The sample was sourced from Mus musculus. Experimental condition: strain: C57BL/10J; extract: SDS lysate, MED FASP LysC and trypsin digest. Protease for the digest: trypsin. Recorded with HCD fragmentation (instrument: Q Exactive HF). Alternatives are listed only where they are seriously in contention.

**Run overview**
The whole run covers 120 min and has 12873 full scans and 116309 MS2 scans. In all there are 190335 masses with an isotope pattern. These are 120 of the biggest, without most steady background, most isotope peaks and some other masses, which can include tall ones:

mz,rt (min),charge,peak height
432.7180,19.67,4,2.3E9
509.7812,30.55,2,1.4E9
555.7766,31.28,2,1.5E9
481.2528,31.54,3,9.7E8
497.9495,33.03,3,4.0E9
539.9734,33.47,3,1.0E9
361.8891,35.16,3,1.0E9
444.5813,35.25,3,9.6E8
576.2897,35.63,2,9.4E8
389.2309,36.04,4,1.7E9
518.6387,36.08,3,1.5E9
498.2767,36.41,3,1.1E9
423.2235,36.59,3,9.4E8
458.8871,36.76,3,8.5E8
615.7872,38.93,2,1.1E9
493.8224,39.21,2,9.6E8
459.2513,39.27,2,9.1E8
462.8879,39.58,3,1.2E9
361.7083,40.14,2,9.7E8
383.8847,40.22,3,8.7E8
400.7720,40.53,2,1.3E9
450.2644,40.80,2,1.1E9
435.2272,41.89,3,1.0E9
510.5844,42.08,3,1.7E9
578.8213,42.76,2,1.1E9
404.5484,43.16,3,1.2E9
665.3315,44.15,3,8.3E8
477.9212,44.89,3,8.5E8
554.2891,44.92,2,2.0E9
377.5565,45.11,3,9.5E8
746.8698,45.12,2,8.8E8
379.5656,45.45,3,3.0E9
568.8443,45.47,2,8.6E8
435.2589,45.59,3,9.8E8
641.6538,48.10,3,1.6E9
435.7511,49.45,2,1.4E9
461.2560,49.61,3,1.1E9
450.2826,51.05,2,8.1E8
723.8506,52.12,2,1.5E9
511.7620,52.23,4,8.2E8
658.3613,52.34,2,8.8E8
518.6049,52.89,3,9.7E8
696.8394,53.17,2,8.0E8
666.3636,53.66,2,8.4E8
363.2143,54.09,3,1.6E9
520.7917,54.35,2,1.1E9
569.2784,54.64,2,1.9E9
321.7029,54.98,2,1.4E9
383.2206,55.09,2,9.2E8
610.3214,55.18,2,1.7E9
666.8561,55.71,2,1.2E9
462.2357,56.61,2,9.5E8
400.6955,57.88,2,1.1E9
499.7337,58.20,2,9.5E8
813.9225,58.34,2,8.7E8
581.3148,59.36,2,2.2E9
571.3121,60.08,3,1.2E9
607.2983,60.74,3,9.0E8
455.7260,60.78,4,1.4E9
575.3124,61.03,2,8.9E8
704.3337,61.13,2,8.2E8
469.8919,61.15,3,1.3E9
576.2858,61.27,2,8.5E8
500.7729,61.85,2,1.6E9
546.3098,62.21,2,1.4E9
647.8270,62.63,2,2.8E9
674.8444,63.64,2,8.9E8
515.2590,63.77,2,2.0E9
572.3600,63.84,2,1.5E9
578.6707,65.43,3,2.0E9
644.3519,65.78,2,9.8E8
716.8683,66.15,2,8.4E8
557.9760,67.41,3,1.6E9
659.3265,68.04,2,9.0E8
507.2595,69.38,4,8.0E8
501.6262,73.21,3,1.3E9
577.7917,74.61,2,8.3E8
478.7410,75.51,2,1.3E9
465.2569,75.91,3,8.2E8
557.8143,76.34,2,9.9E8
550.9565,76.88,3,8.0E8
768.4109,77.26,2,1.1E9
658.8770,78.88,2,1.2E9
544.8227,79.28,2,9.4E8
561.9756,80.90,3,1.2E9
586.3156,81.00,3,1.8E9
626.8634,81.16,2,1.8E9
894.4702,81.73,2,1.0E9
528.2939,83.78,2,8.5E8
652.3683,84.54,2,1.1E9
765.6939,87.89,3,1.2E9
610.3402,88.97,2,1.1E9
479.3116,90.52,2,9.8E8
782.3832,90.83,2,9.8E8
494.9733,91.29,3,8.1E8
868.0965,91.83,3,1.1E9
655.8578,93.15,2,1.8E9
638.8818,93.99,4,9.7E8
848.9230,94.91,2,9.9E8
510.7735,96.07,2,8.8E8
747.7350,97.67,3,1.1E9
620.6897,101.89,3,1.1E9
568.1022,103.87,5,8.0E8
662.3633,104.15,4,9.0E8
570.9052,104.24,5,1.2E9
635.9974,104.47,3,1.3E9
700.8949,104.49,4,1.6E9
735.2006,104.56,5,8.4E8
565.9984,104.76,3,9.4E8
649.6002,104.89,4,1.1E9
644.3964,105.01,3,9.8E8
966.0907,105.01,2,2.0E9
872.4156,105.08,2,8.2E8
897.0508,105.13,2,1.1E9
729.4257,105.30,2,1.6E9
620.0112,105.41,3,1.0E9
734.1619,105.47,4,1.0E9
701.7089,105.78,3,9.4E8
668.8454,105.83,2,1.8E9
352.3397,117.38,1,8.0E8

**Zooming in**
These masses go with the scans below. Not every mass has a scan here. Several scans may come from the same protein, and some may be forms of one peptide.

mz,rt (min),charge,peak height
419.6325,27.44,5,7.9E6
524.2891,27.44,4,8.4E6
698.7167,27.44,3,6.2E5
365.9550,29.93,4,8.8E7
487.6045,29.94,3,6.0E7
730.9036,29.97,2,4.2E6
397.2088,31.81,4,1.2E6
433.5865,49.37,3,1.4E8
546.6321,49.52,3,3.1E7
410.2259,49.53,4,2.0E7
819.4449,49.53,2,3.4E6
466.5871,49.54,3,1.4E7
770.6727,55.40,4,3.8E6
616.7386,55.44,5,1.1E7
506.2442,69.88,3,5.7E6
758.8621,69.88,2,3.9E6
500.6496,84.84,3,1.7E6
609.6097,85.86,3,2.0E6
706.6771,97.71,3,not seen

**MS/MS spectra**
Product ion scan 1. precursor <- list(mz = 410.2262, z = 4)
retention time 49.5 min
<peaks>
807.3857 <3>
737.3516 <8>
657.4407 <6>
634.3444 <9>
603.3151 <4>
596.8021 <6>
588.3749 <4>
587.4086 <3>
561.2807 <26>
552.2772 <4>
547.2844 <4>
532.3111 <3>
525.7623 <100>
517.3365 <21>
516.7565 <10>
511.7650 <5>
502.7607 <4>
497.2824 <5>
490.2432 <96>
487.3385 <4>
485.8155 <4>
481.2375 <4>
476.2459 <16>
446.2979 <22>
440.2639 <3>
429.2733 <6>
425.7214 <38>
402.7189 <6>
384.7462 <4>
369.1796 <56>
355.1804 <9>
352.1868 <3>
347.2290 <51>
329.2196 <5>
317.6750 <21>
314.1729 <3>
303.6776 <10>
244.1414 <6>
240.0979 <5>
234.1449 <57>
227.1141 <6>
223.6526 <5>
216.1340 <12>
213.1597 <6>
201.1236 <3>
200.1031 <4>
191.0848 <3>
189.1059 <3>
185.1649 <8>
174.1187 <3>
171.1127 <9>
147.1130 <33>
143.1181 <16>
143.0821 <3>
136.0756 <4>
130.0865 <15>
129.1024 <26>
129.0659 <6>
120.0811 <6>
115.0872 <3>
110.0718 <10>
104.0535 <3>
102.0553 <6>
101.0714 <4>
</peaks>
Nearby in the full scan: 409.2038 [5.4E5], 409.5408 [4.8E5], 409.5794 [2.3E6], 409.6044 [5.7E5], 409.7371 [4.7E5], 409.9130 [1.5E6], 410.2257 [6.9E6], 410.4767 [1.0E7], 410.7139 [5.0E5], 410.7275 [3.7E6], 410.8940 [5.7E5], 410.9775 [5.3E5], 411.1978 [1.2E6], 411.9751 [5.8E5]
What each peak is:
- 147.1130: y1 +K
- 234.1449: y2 +S
- 347.2290: y3 +L
- 174.1187: y3^2+
- 446.2979: y4 +V
- 223.6526: y4^2+
- 517.3365: y5 +A
- 588.3749: y6 +A
- 244.1414: b2 +SR
- 440.2639: b4 +PV
- 497.2824: b5 +G
- 634.3444: b6 +H
- 317.6750: b6^2+
- 737.3516: b7 +C
- 369.1796: b7^2+
- 425.7214: b8^2+ +L
- 490.2432: b9^2+ +E
- 525.7623: b10^2+ +A
- 561.2807: b11^2+ +A
- 596.8021: b12^2+ +A
- 129.1024: y1-18
- 130.0865: y1-17
- 216.1340: y2-18
- 329.2196: y3-18
- 429.2733: y4-17
- 227.1141: b2-17
- 481.2375: b9-18^2+
- 516.7565: b10-18^2+
- 552.2772: b11-18^2+
- 115.0872: int AA-28
- 143.0821: int AA
- 143.1181: int AV-28
- 171.1127: int AV
- 185.1649: int VL-28
- 201.1236: int LS
- 213.1597: int VL
- 314.1729: int LEA
- 102.0553: imm(E)
- 110.0718: imm(H)
Peptide: SRPVGHCLEAAAVLSK (high)
Protein: Pyruvate dehydrogenase E1 component subunit beta, mitochondrial (Pdhb, Q9D051)

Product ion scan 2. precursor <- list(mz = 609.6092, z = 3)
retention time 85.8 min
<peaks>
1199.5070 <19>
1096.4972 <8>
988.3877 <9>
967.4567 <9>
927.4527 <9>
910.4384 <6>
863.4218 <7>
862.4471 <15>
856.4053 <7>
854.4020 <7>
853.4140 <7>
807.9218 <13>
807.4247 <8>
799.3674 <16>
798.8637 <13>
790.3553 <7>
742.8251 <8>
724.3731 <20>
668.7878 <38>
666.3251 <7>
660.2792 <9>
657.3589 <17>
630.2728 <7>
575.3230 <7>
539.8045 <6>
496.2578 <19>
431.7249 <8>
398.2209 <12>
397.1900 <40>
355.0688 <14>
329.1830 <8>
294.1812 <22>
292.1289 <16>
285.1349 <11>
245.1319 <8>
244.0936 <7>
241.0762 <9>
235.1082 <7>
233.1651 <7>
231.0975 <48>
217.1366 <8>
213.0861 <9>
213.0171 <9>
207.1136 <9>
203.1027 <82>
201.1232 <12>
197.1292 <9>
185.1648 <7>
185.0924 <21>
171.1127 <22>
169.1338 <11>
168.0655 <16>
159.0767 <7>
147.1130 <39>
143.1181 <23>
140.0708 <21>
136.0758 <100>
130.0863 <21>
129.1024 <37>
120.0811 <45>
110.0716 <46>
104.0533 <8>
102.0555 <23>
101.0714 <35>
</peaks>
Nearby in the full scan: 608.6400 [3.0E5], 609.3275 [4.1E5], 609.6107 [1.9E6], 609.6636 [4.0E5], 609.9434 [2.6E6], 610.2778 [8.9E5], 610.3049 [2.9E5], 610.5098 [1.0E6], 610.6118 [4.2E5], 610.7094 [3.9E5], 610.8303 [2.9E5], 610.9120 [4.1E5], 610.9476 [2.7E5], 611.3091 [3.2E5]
What each peak is:
- 147.1130: y1 +K
- 294.1812: y2 +F
- 397.1900: y3 +C
- 496.2578: y4 +V
- 724.3731: y6 +DL
- 853.4140: y7 +E
- 967.4567: y8 +N
- 1096.4972: y9 +E
- 1199.5070: y10 +C
- 668.7878: y11^2+ +H
- 798.8637: y13^2+ +LF
- 231.0975: b2 +TE
- 129.1024: y1-18
- 130.0863: y1-17
- 660.2792: y11-17^2+
- 790.3553: y13-17^2+
- 213.0861: b2-18
- 203.1027: a2
- 241.0762: int HC
- 244.0936: int EN
- 285.1349: int FH
- 398.2209: int LFH
- 102.0555: imm(E)
- 110.0716: imm(H)
- 120.0811: imm(F)
- 799.3674: y13^2+ isotope
Peptide: TELFHCENEDLVCFK (high)
Protein: Adenosine 5'-monophosphoramidase HINT3 (Hint3, Q9CPS6)

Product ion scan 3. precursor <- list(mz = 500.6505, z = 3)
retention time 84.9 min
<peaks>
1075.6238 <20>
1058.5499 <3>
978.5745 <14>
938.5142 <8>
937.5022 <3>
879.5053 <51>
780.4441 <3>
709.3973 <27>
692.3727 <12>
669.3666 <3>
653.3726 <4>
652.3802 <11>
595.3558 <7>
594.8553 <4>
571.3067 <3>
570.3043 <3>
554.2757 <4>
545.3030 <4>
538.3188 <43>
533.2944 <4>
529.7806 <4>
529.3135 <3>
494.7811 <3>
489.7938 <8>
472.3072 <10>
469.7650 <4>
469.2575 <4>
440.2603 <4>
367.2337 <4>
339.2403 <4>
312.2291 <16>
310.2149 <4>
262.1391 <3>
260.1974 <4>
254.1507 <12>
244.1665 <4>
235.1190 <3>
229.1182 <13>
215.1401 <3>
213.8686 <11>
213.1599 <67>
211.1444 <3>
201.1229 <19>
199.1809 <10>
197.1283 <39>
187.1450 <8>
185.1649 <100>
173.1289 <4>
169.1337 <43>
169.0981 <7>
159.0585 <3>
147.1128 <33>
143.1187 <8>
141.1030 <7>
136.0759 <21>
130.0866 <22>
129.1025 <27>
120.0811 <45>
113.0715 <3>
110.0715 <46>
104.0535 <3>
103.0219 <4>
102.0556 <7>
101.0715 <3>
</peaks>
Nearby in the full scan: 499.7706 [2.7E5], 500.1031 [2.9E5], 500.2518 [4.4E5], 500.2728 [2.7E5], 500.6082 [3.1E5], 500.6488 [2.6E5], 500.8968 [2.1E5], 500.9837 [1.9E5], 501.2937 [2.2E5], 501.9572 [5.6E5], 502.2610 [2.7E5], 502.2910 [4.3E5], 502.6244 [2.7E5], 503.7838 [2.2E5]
What each peak is:
- 147.1128: y1 +K
- 260.1974: y2 +L
- 652.3802: y6
- 709.3973: y7 +G
- 879.5053: y9 +GI
- 440.2603: y9^2+
- 978.5745: y10 +V
- 489.7938: y10^2+
- 1075.6238: y11 +P
- 538.3188: y11^2+
- 594.8553: y12^2+ +I
- 213.1599: b2 +VI
- 312.2291: b3 +V
- 129.1025: y1-18
- 130.0866: y1-17
- 201.1229: y4-17^2+
- 692.3727: y7-17
- 529.3135: y11-18^2+
- 185.1649: a2
- 169.1337: int PV-28
- 197.1283: int PV
- 211.1444: int IP
- 235.1190: int PH
- 254.1507: int PVG
- 310.2149: int VIP
- 367.2337: int IPVG
- 110.0715: imm(H)
Peptide: VIVIPVGIGPHASLK (high)
Protein: von Willebrand factor (Vwf, Q8CIZ8)

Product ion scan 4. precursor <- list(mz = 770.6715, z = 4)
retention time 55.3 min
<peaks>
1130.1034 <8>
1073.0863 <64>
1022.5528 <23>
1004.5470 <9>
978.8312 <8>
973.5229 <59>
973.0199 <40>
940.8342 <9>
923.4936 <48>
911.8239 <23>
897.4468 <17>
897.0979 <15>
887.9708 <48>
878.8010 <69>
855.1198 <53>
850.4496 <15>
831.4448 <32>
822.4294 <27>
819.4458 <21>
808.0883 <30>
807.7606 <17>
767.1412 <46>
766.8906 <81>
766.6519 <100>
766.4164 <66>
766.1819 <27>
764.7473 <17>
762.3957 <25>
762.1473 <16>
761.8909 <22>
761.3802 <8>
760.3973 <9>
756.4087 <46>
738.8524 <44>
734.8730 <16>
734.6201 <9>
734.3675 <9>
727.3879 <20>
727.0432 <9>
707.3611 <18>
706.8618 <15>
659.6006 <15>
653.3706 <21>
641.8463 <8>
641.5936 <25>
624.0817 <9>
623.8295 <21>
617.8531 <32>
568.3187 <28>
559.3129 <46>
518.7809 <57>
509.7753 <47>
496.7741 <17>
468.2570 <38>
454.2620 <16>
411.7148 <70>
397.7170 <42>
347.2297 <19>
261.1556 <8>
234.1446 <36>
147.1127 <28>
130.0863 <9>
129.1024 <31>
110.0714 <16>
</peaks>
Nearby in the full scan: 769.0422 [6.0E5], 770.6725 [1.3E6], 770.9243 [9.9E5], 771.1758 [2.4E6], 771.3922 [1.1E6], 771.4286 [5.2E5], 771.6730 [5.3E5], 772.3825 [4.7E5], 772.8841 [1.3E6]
Compared with scan 1, this peptide measures about 1441.78 Da heavier. Recurring here: scan 1's y1, y2 and y3.
What each peak is:
- 147.1127: y1 +K
- 234.1446: y2 +S
- 347.2297: y3 +L
- 1004.5470: y10
- 819.4458: y16^2+
- 887.9708: y17^2+ +H
- 923.4936: y18^2+ +A
- 973.0199: y19^2+ +V
- 1022.5528: y20^2+ +V
- 1073.0863: y21^2+ +T
- 822.4294: b7
- 411.7148: b7^2+
- 468.2570: b8^2+ +I
- 518.7809: b9^2+ +T
- 568.3187: b10^2+ +V
- 617.8531: b11^2+ +V
- 653.3706: b12^2+ +A
- 727.0432: b20^3+
- 764.7473: b21^3+ +L
- 807.7606: b22^3+ +E
- 831.4448: b23^3+ +A
- 855.1198: b24^3+ +A
- 878.8010: b25^3+ +A
- 911.8239: b26^3+ +V
- 129.1024: y1-18
- 130.0863: y1-17
- 509.7753: b9-18^2+
- 559.3129: b10-18^2+
- 756.4087: b14-18^2+
- 766.1819: precursor-18^4+
- 766.4164: precursor-17^4+
- 110.0714: imm(H)
- 808.0883: b22^3+ isotope
- 973.5229: y19^2+ isotope
Peptide: IERQGTHITVVAHSRPVGHCLEAAAVLSK (high)
Protein: Pyruvate dehydrogenase E1 component subunit beta, mitochondrial (Pdhb, Q9D051)

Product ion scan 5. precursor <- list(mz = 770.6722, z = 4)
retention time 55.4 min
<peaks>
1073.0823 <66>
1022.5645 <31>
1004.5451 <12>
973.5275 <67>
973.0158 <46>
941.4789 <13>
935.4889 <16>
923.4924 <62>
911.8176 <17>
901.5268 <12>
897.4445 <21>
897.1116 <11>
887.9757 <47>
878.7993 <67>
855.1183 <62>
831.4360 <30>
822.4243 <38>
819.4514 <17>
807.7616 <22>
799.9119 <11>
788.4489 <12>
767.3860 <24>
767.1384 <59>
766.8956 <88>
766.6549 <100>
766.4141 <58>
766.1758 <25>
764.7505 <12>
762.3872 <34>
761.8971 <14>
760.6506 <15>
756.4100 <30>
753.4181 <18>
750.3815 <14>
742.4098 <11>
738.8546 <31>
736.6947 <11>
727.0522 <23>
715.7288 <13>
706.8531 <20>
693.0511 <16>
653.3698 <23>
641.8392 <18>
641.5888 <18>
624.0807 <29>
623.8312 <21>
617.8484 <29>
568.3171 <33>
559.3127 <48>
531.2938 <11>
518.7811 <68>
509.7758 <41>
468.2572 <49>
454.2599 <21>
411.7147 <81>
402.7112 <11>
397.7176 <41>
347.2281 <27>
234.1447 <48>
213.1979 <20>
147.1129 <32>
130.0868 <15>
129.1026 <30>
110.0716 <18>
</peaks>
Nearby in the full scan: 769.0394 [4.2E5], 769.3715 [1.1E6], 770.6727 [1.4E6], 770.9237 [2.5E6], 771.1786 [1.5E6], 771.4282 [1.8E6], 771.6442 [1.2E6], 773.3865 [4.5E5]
The same precursor as scan 4 and at about the same time. The peaks in common include scan 4's y3, y10, y16^2+, y17^2+, y18^2+, y19^2+, y20^2+ and y21^2+.
What each peak is:
- 147.1129: y1 +K
- 234.1447: y2 +S
- 347.2281: y3 +L
- 788.4489: y8
- 901.5268: y9 +L
- 1004.5451: y10 +C
- 819.4514: y16^2+
- 887.9757: y17^2+ +H
- 923.4924: y18^2+ +A
- 973.0158: y19^2+ +V
- 1022.5645: y20^2+ +V
- 1073.0823: y21^2+ +T
- 715.7288: y21^3+
- 753.4181: y22^3+ +I
- 822.4243: b7
- 411.7147: b7^2+
- 468.2572: b8^2+ +I
- 518.7811: b9^2+ +T
- 568.3171: b10^2+ +V
- 617.8484: b11^2+ +V
- 653.3698: b12^2+ +A
- 727.0522: b20^3+
- 764.7505: b21^3+ +L
- 807.7616: b22^3+ +E
- 831.4360: b23^3+ +A
- 855.1183: b24^3+ +A
- 878.7993: b25^3+ +A
- 911.8176: b26^3+ +V
- 129.1026: y1-18
- 130.0868: y1-17
- 402.7112: b7-18^2+
- 509.7758: b9-18^2+
- 559.3127: b10-18^2+
- 756.4100: b14-18^2+
- 766.1758: precursor-18^4+
- 766.4141: precursor-17^4+
- 110.0716: imm(H)
Peptide: IERQGTHITVVAHSRPVGHCLEAAAVLSK (high)
Protein: Pyruvate dehydrogenase E1 component subunit beta, mitochondrial (Pdhb, Q9D051)

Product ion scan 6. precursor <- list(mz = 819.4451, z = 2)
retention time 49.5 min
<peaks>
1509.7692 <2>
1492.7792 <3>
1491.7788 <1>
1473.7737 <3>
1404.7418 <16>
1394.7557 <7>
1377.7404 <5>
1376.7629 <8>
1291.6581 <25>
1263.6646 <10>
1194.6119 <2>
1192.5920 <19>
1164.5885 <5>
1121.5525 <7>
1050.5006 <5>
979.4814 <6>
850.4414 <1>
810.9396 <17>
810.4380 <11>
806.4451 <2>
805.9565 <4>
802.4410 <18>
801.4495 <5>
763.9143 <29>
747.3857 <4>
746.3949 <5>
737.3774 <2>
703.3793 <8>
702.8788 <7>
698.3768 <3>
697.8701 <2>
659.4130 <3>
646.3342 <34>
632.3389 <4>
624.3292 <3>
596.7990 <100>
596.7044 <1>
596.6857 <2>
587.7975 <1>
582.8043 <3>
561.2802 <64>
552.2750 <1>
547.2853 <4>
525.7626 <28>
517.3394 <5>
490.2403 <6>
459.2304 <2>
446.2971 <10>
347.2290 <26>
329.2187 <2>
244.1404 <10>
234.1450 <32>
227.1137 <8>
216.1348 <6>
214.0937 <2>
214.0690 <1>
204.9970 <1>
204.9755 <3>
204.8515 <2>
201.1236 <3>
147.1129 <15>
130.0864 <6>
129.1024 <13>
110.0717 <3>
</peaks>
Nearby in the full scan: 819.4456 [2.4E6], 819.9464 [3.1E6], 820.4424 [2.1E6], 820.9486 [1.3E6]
Same neutral mass as scan 1, in a different charge state and at about the same time. Recurring here: that scan's b10^2+, b11^2+, b12^2+, y1, y2, y3, y4 and y5.
What each peak is:
- 147.1129: y1 +K
- 234.1450: y2 +S
- 347.2290: y3 +L
- 446.2971: y4 +V
- 517.3394: y5 +A
- 659.4130: y7 +AA
- 1394.7557: y14
- 697.8701: y14^2+
- 244.1404: b2 +SR
- 850.4414: b8
- 979.4814: b9 +E
- 490.2403: b9^2+
- 525.7626: b10^2+ +A
- 1121.5525: b11 +A
- 561.2802: b11^2+
- 1192.5920: b12 +A
- 596.7990: b12^2+
- 1291.6581: b13 +V
- 646.3342: b13^2+
- 1404.7418: b14 +L
- 702.8788: b14^2+
- 1491.7788: b15 +S
- 746.3949: b15^2+
- 129.1024: y1-18
- 130.0864: y1-17
- 216.1348: y2-18
- 329.2187: y3-18
- 227.1137: b2-17
- 552.2750: b11-18^2+
- 587.7975: b12-18^2+
- 1473.7737: b15-18
- 1164.5885: a12
- 1263.6646: a13
- 810.4380: precursor-18^2+
- 810.9396: precursor-17^2+
- 201.1236: int LS
- 110.0717: imm(H)
- 703.3793: b14^2+ isotope
Peptide: SRPVGHCLEAAAVLSK (high)
Protein: Pyruvate dehydrogenase E1 component subunit beta, mitochondrial (Pdhb, Q9D051)

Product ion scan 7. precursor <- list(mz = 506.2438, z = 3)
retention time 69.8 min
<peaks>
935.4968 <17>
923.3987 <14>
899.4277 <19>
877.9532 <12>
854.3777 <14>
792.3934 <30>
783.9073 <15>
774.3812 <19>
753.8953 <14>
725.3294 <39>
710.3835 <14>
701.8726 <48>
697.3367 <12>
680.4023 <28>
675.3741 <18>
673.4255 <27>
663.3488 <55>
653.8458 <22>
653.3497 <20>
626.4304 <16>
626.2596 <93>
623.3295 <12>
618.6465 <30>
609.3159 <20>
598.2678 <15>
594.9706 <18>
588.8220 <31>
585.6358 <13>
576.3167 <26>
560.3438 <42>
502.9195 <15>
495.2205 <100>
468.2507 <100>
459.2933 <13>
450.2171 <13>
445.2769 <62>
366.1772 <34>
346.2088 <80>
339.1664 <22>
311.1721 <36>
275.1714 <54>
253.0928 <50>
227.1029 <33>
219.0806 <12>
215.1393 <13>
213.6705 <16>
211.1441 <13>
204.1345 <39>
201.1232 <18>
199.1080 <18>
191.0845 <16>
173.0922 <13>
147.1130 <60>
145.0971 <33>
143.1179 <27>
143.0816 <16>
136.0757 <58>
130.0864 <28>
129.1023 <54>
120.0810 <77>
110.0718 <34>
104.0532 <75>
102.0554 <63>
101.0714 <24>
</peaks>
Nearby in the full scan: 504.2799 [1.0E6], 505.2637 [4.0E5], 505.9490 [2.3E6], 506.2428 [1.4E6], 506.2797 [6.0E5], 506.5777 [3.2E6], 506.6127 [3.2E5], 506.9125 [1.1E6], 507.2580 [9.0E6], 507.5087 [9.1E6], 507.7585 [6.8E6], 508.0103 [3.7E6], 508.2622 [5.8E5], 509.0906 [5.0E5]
What each peak is:
- 147.1130: y1 +K
- 204.1345: y2 +G
- 275.1714: y3 +A
- 346.2088: y4 +A
- 445.2769: y5 +V
- 576.3167: y6 +M
- 663.3488: y7 +S
- 792.3934: y8 +E
- 253.0928: b2 +DH
- 366.1772: b3 +I
- 495.2205: b4 +E
- 626.2596: b5 +M
- 725.3294: b6 +V
- 854.3777: b7 +E
- 129.1023: y1-18
- 130.0864: y1-17
- 774.3812: y8-18
- 923.3987: b8-18
- 598.2678: a5
- 697.3367: a6
- 143.0816: int AA
- 191.0845: int SM-28
- 219.0806: int SM
- 102.0554: imm(E)
- 104.0532: imm(M)
- 110.0718: imm(H)
Peptide: DHIEMVESMVAAGK (high)
Protein: Adenosine 5'-monophosphoramidase HINT3 (Hint3, Q9CPS6)

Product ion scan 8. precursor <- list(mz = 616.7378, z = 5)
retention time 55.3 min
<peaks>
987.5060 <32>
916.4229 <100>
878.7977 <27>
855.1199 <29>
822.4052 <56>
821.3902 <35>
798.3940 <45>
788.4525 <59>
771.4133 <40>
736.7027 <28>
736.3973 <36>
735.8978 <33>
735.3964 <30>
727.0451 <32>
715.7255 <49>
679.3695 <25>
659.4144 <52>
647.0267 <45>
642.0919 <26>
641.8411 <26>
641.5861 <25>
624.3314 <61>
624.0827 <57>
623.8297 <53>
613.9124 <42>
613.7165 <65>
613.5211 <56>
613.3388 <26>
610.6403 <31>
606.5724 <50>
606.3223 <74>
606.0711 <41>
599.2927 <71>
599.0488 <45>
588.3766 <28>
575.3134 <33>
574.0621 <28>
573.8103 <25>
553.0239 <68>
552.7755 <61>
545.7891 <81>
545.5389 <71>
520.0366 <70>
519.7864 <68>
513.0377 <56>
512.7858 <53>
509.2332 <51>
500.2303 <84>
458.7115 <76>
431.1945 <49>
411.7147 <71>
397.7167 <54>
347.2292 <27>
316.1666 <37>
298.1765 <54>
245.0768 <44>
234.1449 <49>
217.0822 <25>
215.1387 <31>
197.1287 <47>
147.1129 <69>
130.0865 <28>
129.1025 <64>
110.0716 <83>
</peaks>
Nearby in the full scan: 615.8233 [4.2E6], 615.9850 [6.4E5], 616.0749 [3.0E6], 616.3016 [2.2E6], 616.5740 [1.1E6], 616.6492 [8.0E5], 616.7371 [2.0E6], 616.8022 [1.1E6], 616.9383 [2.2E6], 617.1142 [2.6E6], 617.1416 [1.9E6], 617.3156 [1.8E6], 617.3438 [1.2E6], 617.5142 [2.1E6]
Same neutral mass as scan 4, in a different charge state and at about the same time. Shared peaks include scan 4's b7^2+, b20^3+, b24^3+, b25^3+, y1, y2 and y3.
What each peak is:
- 147.1129: y1 +K
- 234.1449: y2 +S
- 347.2292: y3 +L
- 588.3766: y6 +AAV
- 659.4144: y7 +A
- 788.4525: y8 +E
- 715.7255: y21^3+
- 411.7147: b7^2+
- 647.0267: b18^3+
- 727.0451: b20^3+ +HC
- 855.1199: b24^3+
- 878.7977: b25^3+ +A
- 129.1025: y1-18
- 130.0865: y1-17
- 215.1387: a2
- 613.3388: precursor-17^5+
- 110.0716: imm(H)
Peptide: IERQGTHITVVAHSRPVGHCLEAAAVLSK (fairly high)
Protein: Pyruvate dehydrogenase E1 component subunit beta, mitochondrial (Pdhb, Q9D051)

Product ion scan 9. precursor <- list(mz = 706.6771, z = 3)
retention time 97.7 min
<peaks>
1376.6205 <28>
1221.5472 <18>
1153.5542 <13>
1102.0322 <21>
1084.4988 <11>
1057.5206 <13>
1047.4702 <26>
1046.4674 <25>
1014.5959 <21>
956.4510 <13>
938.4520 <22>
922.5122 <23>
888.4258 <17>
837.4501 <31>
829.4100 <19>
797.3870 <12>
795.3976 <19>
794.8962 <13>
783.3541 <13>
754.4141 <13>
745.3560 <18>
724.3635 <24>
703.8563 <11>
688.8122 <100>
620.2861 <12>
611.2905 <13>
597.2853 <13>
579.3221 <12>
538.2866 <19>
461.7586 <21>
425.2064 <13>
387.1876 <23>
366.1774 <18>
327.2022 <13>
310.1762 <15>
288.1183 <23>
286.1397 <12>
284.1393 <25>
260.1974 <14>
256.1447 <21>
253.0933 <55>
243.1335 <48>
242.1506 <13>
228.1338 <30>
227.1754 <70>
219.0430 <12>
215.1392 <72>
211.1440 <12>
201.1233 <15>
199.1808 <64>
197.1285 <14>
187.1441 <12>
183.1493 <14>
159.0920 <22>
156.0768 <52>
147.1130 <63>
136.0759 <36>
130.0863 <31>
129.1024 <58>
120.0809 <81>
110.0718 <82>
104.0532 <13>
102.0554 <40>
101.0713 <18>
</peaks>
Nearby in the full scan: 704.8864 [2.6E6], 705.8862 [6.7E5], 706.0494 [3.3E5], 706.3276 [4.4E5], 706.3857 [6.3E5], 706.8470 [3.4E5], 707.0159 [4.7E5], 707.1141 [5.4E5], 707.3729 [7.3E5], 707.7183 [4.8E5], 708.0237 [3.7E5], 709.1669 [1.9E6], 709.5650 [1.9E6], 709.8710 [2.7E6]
What each peak is:
- 156.0768: y1 +H
- 1376.6205: y11
- 688.8122: y11^2+
- 745.3560: y12^2+ +I
- 794.8962: y13^2+ +V
- 938.4520: y16^2+ +TGE
- 243.1335: b2 +LE
- 215.1392: a2
- 286.1397: int GEV
- 288.1183: int ETG
- 387.1876: int TGEV
- 597.2853: int PPMRD
- 101.0713: imm(Q)
- 102.0554: imm(E)
- 104.0532: imm(M)
- 110.0718: imm(H)
- 120.0809: imm(F)
- 795.3976: y13^2+ isotope
Peptide: LETGEVIPPMRDFPDQHH (medium)
Protein: NADH dehydrogenase [ubiquinone] 1 beta subcomplex subunit 6 (Ndufb6, Q3UIU2), if the peptide is right

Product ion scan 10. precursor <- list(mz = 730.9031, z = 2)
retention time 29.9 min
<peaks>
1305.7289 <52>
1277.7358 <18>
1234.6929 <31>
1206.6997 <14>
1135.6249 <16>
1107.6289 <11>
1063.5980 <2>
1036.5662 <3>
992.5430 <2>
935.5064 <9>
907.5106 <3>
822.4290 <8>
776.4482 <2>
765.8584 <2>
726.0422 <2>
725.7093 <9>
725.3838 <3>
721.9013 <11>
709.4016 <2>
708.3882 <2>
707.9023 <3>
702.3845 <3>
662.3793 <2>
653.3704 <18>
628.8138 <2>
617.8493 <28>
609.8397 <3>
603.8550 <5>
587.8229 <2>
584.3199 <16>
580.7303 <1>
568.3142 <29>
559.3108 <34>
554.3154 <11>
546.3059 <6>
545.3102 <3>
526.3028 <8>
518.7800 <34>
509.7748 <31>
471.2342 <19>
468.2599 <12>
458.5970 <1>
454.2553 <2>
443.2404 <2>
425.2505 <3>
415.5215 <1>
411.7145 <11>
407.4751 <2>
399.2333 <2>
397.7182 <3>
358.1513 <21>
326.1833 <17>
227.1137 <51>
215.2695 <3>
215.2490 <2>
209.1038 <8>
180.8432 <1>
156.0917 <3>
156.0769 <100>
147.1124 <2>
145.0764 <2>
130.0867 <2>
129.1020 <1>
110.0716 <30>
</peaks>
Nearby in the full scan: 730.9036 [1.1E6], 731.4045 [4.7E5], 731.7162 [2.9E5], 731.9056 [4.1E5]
Compared with scan 4, the neutral mass is about 1618.87 Da lighter. Shared peaks include scan 4's b7, b7^2+, b8^2+, b9^2+, b10^2+, b11^2+ and b12^2+.
What each peak is:
- 156.0769: y1 +H
- 227.1137: y2 +A
- 326.1833: y3 +V
- 425.2505: y4 +V
- 526.3028: y5 +T
- 776.4482: y7 +HI
- 609.8397: y11^2+
- 399.2333: b3 +IER
- 584.3199: b5 +QG
- 822.4290: b7 +TH
- 411.7145: b7^2+
- 935.5064: b8 +I
- 468.2599: b8^2+
- 1036.5662: b9 +T
- 518.7800: b9^2+
- 1135.6249: b10 +V
- 568.3142: b10^2+
- 1234.6929: b11 +V
- 617.8493: b11^2+
- 1305.7289: b12 +A
- 653.3704: b12^2+
- 209.1038: y2-18
- 509.7748: b9-18^2+
- 559.3108: b10-18^2+
- 907.5106: a8
- 1107.6289: a10
- 1206.6997: a11
- 1277.7358: a12
- 721.9013: precursor-18^2+
- 443.2404: int RQGT
- 471.2342: int ERQG
- 110.0716: imm(H)
Peptide: IERQGTHITVVAH (high)
Protein: Pyruvate dehydrogenase E1 component subunit beta, mitochondrial (Pdhb, Q9D051)

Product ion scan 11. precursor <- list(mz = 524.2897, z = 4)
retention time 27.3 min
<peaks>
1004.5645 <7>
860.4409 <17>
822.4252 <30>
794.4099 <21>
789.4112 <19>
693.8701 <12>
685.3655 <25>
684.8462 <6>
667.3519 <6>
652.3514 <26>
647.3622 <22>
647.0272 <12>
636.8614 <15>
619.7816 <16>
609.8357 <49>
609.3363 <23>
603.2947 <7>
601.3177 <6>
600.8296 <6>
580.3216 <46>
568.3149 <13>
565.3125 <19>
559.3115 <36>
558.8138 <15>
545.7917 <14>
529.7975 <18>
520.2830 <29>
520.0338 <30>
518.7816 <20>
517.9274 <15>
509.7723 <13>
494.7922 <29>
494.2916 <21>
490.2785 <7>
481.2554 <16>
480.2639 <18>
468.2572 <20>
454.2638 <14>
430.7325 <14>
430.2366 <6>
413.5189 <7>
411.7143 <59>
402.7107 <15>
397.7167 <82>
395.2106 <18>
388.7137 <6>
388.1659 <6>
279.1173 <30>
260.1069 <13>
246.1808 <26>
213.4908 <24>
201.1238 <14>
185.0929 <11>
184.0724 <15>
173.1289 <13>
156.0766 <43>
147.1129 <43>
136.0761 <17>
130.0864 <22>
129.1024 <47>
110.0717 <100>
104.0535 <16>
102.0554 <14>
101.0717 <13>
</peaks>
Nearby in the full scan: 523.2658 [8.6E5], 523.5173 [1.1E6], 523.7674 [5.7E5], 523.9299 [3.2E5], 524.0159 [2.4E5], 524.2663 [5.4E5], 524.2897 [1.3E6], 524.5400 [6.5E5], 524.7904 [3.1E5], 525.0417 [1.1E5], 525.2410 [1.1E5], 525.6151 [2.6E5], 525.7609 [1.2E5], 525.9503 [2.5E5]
Compared with scan 10, the neutral mass is about 633.34 Da heavier. Shared peaks include that scan's b7, b7^2+, b8^2+, b9^2+, b10^2+ and y1. Shifted by that mass: that scan's y2 to 860.4409 (y8 here).
What each peak is:
- 156.0766: y1 +H
- 652.3514: y6
- 789.4112: y7 +H
- 395.2106: y7^2+
- 860.4409: y8 +A
- 430.7325: y8^2+
- 480.2639: y9^2+ +V
- 529.7975: y10^2+ +V
- 580.3216: y11^2+ +T
- 636.8614: y12^2+ +I
- 685.3655: b6
- 822.4252: b7 +H
- 411.7143: b7^2+
- 468.2572: b8^2+ +I
- 518.7816: b9^2+ +T
- 568.3149: b10^2+ +V
- 647.0272: b18^3+
- 667.3519: b6-18
- 402.7107: b7-18^2+
- 509.7723: b9-18^2+
- 559.3115: b10-18^2+
- 609.3363: b11-17^2+
- 520.0338: precursor-17^4+
- 173.1289: int TV-28
- 201.1238: int TV
- 101.0717: imm(Q)
- 102.0554: imm(E)
- 110.0717: imm(H)
- 520.2830: precursor-17^4+ isotope
- 647.3622: b18^3+ isotope
Peptide: IERQGTHITVVAHSRPVGH (high)
Protein: Pyruvate dehydrogenase E1 component subunit beta, mitochondrial (Pdhb, Q9D051)

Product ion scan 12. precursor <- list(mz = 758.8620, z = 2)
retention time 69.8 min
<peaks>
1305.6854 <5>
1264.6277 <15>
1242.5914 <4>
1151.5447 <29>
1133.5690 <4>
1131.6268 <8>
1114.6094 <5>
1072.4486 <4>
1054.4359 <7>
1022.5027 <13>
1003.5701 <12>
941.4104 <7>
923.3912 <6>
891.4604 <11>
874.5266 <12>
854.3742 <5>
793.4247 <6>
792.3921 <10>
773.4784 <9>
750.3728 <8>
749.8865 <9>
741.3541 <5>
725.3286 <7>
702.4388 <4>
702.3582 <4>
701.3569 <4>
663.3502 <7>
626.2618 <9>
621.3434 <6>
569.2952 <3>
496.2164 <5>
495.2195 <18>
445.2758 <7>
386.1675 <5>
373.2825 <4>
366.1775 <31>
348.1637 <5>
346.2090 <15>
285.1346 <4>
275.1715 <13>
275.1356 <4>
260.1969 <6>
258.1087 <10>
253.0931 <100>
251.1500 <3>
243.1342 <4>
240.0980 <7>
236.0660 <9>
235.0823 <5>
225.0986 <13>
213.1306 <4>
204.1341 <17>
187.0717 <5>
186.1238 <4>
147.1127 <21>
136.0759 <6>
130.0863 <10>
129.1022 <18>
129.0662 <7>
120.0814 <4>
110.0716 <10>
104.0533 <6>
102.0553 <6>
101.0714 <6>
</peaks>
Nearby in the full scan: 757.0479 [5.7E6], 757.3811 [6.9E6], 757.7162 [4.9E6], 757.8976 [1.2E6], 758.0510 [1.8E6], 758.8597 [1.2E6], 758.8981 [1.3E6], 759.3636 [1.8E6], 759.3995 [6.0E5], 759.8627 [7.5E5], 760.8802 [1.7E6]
Same neutral mass as scan 7, in a different charge state and at about the same time. Recurring here: scan 7's b7, y1, y2, y3, y4, y5, y7 and y8.
What each peak is:
- 147.1127: y1 +K
- 204.1341: y2 +G
- 275.1715: y3 +A
- 346.2090: y4 +A
- 445.2758: y5 +V
- 663.3502: y7 +SM
- 792.3921: y8 +E
- 891.4604: y9 +V
- 1022.5027: y10 +M
- 1151.5447: y11 +E
- 1264.6277: y12 +I
- 253.0931: b2 +DH
- 366.1775: b3 +I
- 495.2195: b4 +E
- 626.2618: b5 +M
- 725.3286: b6 +V
- 854.3742: b7 +E
- 941.4104: b8 +S
- 1072.4486: b9 +M
- 129.1022: y1-18
- 130.0863: y1-17
- 186.1238: y2-18
- 235.0823: b2-18
- 348.1637: b3-18
- 923.3912: b8-18
- 1054.4359: b9-18
- 225.0986: a2
- 243.1342: int IE
- 251.1500: int HI
- 102.0553: imm(E)
- 104.0533: imm(M)
- 110.0716: imm(H)
Peptide: DHIEMVESMVAAGK (high)
Protein: Adenosine 5'-monophosphoramidase HINT3 (Hint3, Q9CPS6)
Likely also present: AGEQQETASLELLK, charge 2, m/z 758.90; its peaks: b2 129.0662, b3 258.1087, y2 260.1969, y3 373.2825, b4 386.1675, y6 702.4388, y7 773.4784, y8 874.5266, y9 1003.5701, y10 1131.6268

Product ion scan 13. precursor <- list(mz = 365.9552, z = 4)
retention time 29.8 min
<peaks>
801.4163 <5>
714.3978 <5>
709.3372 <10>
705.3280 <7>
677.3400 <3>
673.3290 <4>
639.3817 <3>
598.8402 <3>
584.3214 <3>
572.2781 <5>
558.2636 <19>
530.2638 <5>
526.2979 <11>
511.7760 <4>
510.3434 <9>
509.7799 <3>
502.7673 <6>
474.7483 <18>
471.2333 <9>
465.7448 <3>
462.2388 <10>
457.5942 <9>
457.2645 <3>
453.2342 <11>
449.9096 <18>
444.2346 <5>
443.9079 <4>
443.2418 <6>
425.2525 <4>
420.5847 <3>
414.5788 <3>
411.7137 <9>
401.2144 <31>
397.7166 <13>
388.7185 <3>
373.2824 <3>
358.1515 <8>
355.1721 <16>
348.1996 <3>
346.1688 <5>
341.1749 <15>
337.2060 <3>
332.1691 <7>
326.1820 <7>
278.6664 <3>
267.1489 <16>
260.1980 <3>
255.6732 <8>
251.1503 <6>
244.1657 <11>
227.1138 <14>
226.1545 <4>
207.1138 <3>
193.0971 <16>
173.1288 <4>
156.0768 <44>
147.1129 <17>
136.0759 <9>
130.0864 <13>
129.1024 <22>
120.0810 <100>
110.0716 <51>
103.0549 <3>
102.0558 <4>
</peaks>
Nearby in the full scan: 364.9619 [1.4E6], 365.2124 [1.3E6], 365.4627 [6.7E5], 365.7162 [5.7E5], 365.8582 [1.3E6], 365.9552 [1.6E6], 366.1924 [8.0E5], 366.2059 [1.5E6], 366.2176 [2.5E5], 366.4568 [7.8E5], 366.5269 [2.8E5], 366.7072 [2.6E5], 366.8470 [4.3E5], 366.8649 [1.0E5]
The same neutral mass as scan 10, at another charge and at about the same time. Shared peaks include scan 10's b7^2+, y1, y2, y3, y4 and y5.
What each peak is:
- 156.0768: y1 +H
- 227.1138: y2 +A
- 326.1820: y3 +V
- 425.2525: y4 +V
- 526.2979: y5 +T
- 639.3817: y6 +I
- 449.9096: y12^3+
- 411.7137: b7^2+
- 509.7799: b9-18^2+
- 471.2333: int ERQG
- 102.0558: imm(E)
- 110.0716: imm(H)
Peptide: IERQGTHITVVAH (high)
Protein: Pyruvate dehydrogenase E1 component subunit beta, mitochondrial (Pdhb, Q9D051)

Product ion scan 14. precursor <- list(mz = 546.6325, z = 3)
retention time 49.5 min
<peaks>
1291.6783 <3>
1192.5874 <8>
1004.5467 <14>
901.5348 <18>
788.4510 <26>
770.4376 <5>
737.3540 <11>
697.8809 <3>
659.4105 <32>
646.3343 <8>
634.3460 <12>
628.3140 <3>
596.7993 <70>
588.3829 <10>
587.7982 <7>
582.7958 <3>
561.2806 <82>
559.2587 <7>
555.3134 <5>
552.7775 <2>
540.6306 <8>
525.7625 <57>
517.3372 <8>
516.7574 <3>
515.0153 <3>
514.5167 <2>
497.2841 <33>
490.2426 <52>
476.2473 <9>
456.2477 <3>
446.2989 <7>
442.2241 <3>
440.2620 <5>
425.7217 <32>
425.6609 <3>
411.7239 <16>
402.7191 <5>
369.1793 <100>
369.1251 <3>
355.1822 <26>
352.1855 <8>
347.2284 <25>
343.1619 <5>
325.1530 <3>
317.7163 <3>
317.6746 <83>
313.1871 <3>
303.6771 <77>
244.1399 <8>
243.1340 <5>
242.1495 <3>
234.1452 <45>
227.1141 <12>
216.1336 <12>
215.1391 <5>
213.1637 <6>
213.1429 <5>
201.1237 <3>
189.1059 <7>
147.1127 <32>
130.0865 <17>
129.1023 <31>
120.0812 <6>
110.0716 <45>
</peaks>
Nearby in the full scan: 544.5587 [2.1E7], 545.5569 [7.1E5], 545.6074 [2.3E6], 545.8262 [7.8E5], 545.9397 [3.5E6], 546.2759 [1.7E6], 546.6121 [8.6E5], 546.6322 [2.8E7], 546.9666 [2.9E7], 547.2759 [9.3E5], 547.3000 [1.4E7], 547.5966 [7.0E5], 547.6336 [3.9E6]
Same neutral mass as scan 1, at another charge and at about the same time. Shared peaks include that scan's b10^2+, b11^2+, b12^2+, y1, y2, y3, y4 and y5.
What each peak is:
- 147.1127: y1 +K
- 234.1452: y2 +S
- 347.2284: y3 +L
- 446.2989: y4 +V
- 517.3372: y5 +A
- 659.4105: y7 +AA
- 788.4510: y8 +E
- 901.5348: y9 +L
- 1004.5467: y10 +C
- 697.8809: y14^2+
- 244.1399: b2 +SR
- 440.2620: b4 +PV
- 497.2841: b5 +G
- 634.3460: b6 +H
- 317.6746: b6^2+
- 737.3540: b7 +C
- 369.1793: b7^2+
- 425.7217: b8^2+ +L
- 490.2426: b9^2+ +E
- 525.7625: b10^2+ +A
- 561.2806: b11^2+ +A
- 1192.5874: b12 +A
- 596.7993: b12^2+
- 646.3343: b13^2+ +V
- 129.1023: y1-18
- 130.0865: y1-17
- 216.1336: y2-18
- 215.1391: y4-17^2+
- 770.4376: y8-18
- 227.1141: b2-17
- 516.7574: b10-18^2+
- 587.7982: b12-18^2+
- 540.6306: precursor-18^3+
- 201.1237: int LS
- 242.1495: int AAV
- 243.1340: int LE
- 313.1871: int AAAV
- 343.1619: int EAAA
- 110.0716: imm(H)
Peptide: SRPVGHCLEAAAVLSK (high)
Protein: Pyruvate dehydrogenase E1 component subunit beta, mitochondrial (Pdhb, Q9D051)

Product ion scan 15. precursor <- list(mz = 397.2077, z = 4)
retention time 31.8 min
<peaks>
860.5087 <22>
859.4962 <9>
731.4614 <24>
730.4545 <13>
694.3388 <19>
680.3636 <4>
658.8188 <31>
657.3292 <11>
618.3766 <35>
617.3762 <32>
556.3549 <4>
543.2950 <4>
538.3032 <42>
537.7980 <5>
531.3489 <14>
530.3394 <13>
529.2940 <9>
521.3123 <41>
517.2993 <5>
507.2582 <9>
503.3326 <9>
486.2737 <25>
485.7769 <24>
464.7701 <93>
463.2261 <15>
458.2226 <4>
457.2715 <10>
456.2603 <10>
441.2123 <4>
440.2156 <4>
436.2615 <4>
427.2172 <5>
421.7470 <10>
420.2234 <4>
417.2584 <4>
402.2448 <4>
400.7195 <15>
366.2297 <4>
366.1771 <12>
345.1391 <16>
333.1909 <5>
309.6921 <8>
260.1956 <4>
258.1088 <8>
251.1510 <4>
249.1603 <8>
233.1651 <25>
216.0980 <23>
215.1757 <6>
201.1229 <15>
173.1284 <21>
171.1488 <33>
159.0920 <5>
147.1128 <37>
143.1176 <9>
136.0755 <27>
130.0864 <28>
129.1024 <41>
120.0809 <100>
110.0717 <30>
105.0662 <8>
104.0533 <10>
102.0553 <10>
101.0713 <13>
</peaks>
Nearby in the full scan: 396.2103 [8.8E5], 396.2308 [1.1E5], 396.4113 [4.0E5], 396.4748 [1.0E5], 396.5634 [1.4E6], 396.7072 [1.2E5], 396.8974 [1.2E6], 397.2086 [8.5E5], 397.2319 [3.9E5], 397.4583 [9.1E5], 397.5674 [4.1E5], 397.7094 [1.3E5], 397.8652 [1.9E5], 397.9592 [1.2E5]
What each peak is:
- 147.1128: y1 +K
- 333.1909: y2 +W
- 420.2234: y3 +S
- 507.2582: y4 +S
- 366.1771: y6^2+ +SH
- 658.8188: y12^2+
- 694.3388: y13^2+ +A
- 463.2261: y13^3+
- 129.1024: y1-18
- 130.0864: y1-17
- 171.1488: a2
- 216.0980: int AGS
- 110.0717: imm(H)
- 159.0920: imm(W)
Peptide: VVAGSLRGDSHSSWK (high)
Protein: von Willebrand factor (Vwf, Q8CIZ8)

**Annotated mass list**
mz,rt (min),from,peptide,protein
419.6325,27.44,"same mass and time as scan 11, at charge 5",IERQGTHITVVAHSRPVGH,Pdhb
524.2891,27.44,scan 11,IERQGTHITVVAHSRPVGH,Pdhb
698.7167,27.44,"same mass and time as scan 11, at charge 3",IERQGTHITVVAHSRPVGH,Pdhb
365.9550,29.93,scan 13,IERQGTHITVVAH,Pdhb
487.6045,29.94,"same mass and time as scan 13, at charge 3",IERQGTHITVVAH,Pdhb
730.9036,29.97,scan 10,IERQGTHITVVAH,Pdhb
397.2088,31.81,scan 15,VVAGSLRGDSHSSWK,Vwf
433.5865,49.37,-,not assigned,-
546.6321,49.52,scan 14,SRPVGHCLEAAAVLSK,Pdhb
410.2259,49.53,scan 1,SRPVGHCLEAAAVLSK,Pdhb
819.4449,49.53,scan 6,SRPVGHCLEAAAVLSK,Pdhb
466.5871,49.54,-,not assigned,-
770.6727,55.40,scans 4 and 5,IERQGTHITVVAHSRPVGHCLEAAAVLSK,Pdhb
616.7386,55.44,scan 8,IERQGTHITVVAHSRPVGHCLEAAAVLSK,Pdhb
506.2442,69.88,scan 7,DHIEMVESMVAAGK,Hint3
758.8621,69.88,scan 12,DHIEMVESMVAAGK,Hint3
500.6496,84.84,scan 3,VIVIPVGIGPHASLK,Vwf
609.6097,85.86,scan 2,TELFHCENEDLVCFK,Hint3
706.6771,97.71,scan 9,LETGEVIPPMRDFPDQHH (uncertain),"Ndufb6, if the peptide is right"

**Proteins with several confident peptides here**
- Scans 1, 4, 5, 6, 8, 10, 11, 13 and 14: 4 peptides of Pyruvate dehydrogenase E1 component subunit beta, mitochondrial (Pdhb, Q9D051). These scans cover residues 230-258 of its 359 residues.
- Scans 2, 7 and 12: 2 peptides of Adenosine 5'-monophosphoramidase HINT3 (Hint3, Q9CPS6). These scans cover residues 44-58 and 85-98 of its 165 residues.
- Scans 3 and 15: 2 peptides of von Willebrand factor (Vwf, Q8CIZ8). These scans cover residues 1409-1423 and 2501-2515 of its 2813 residues.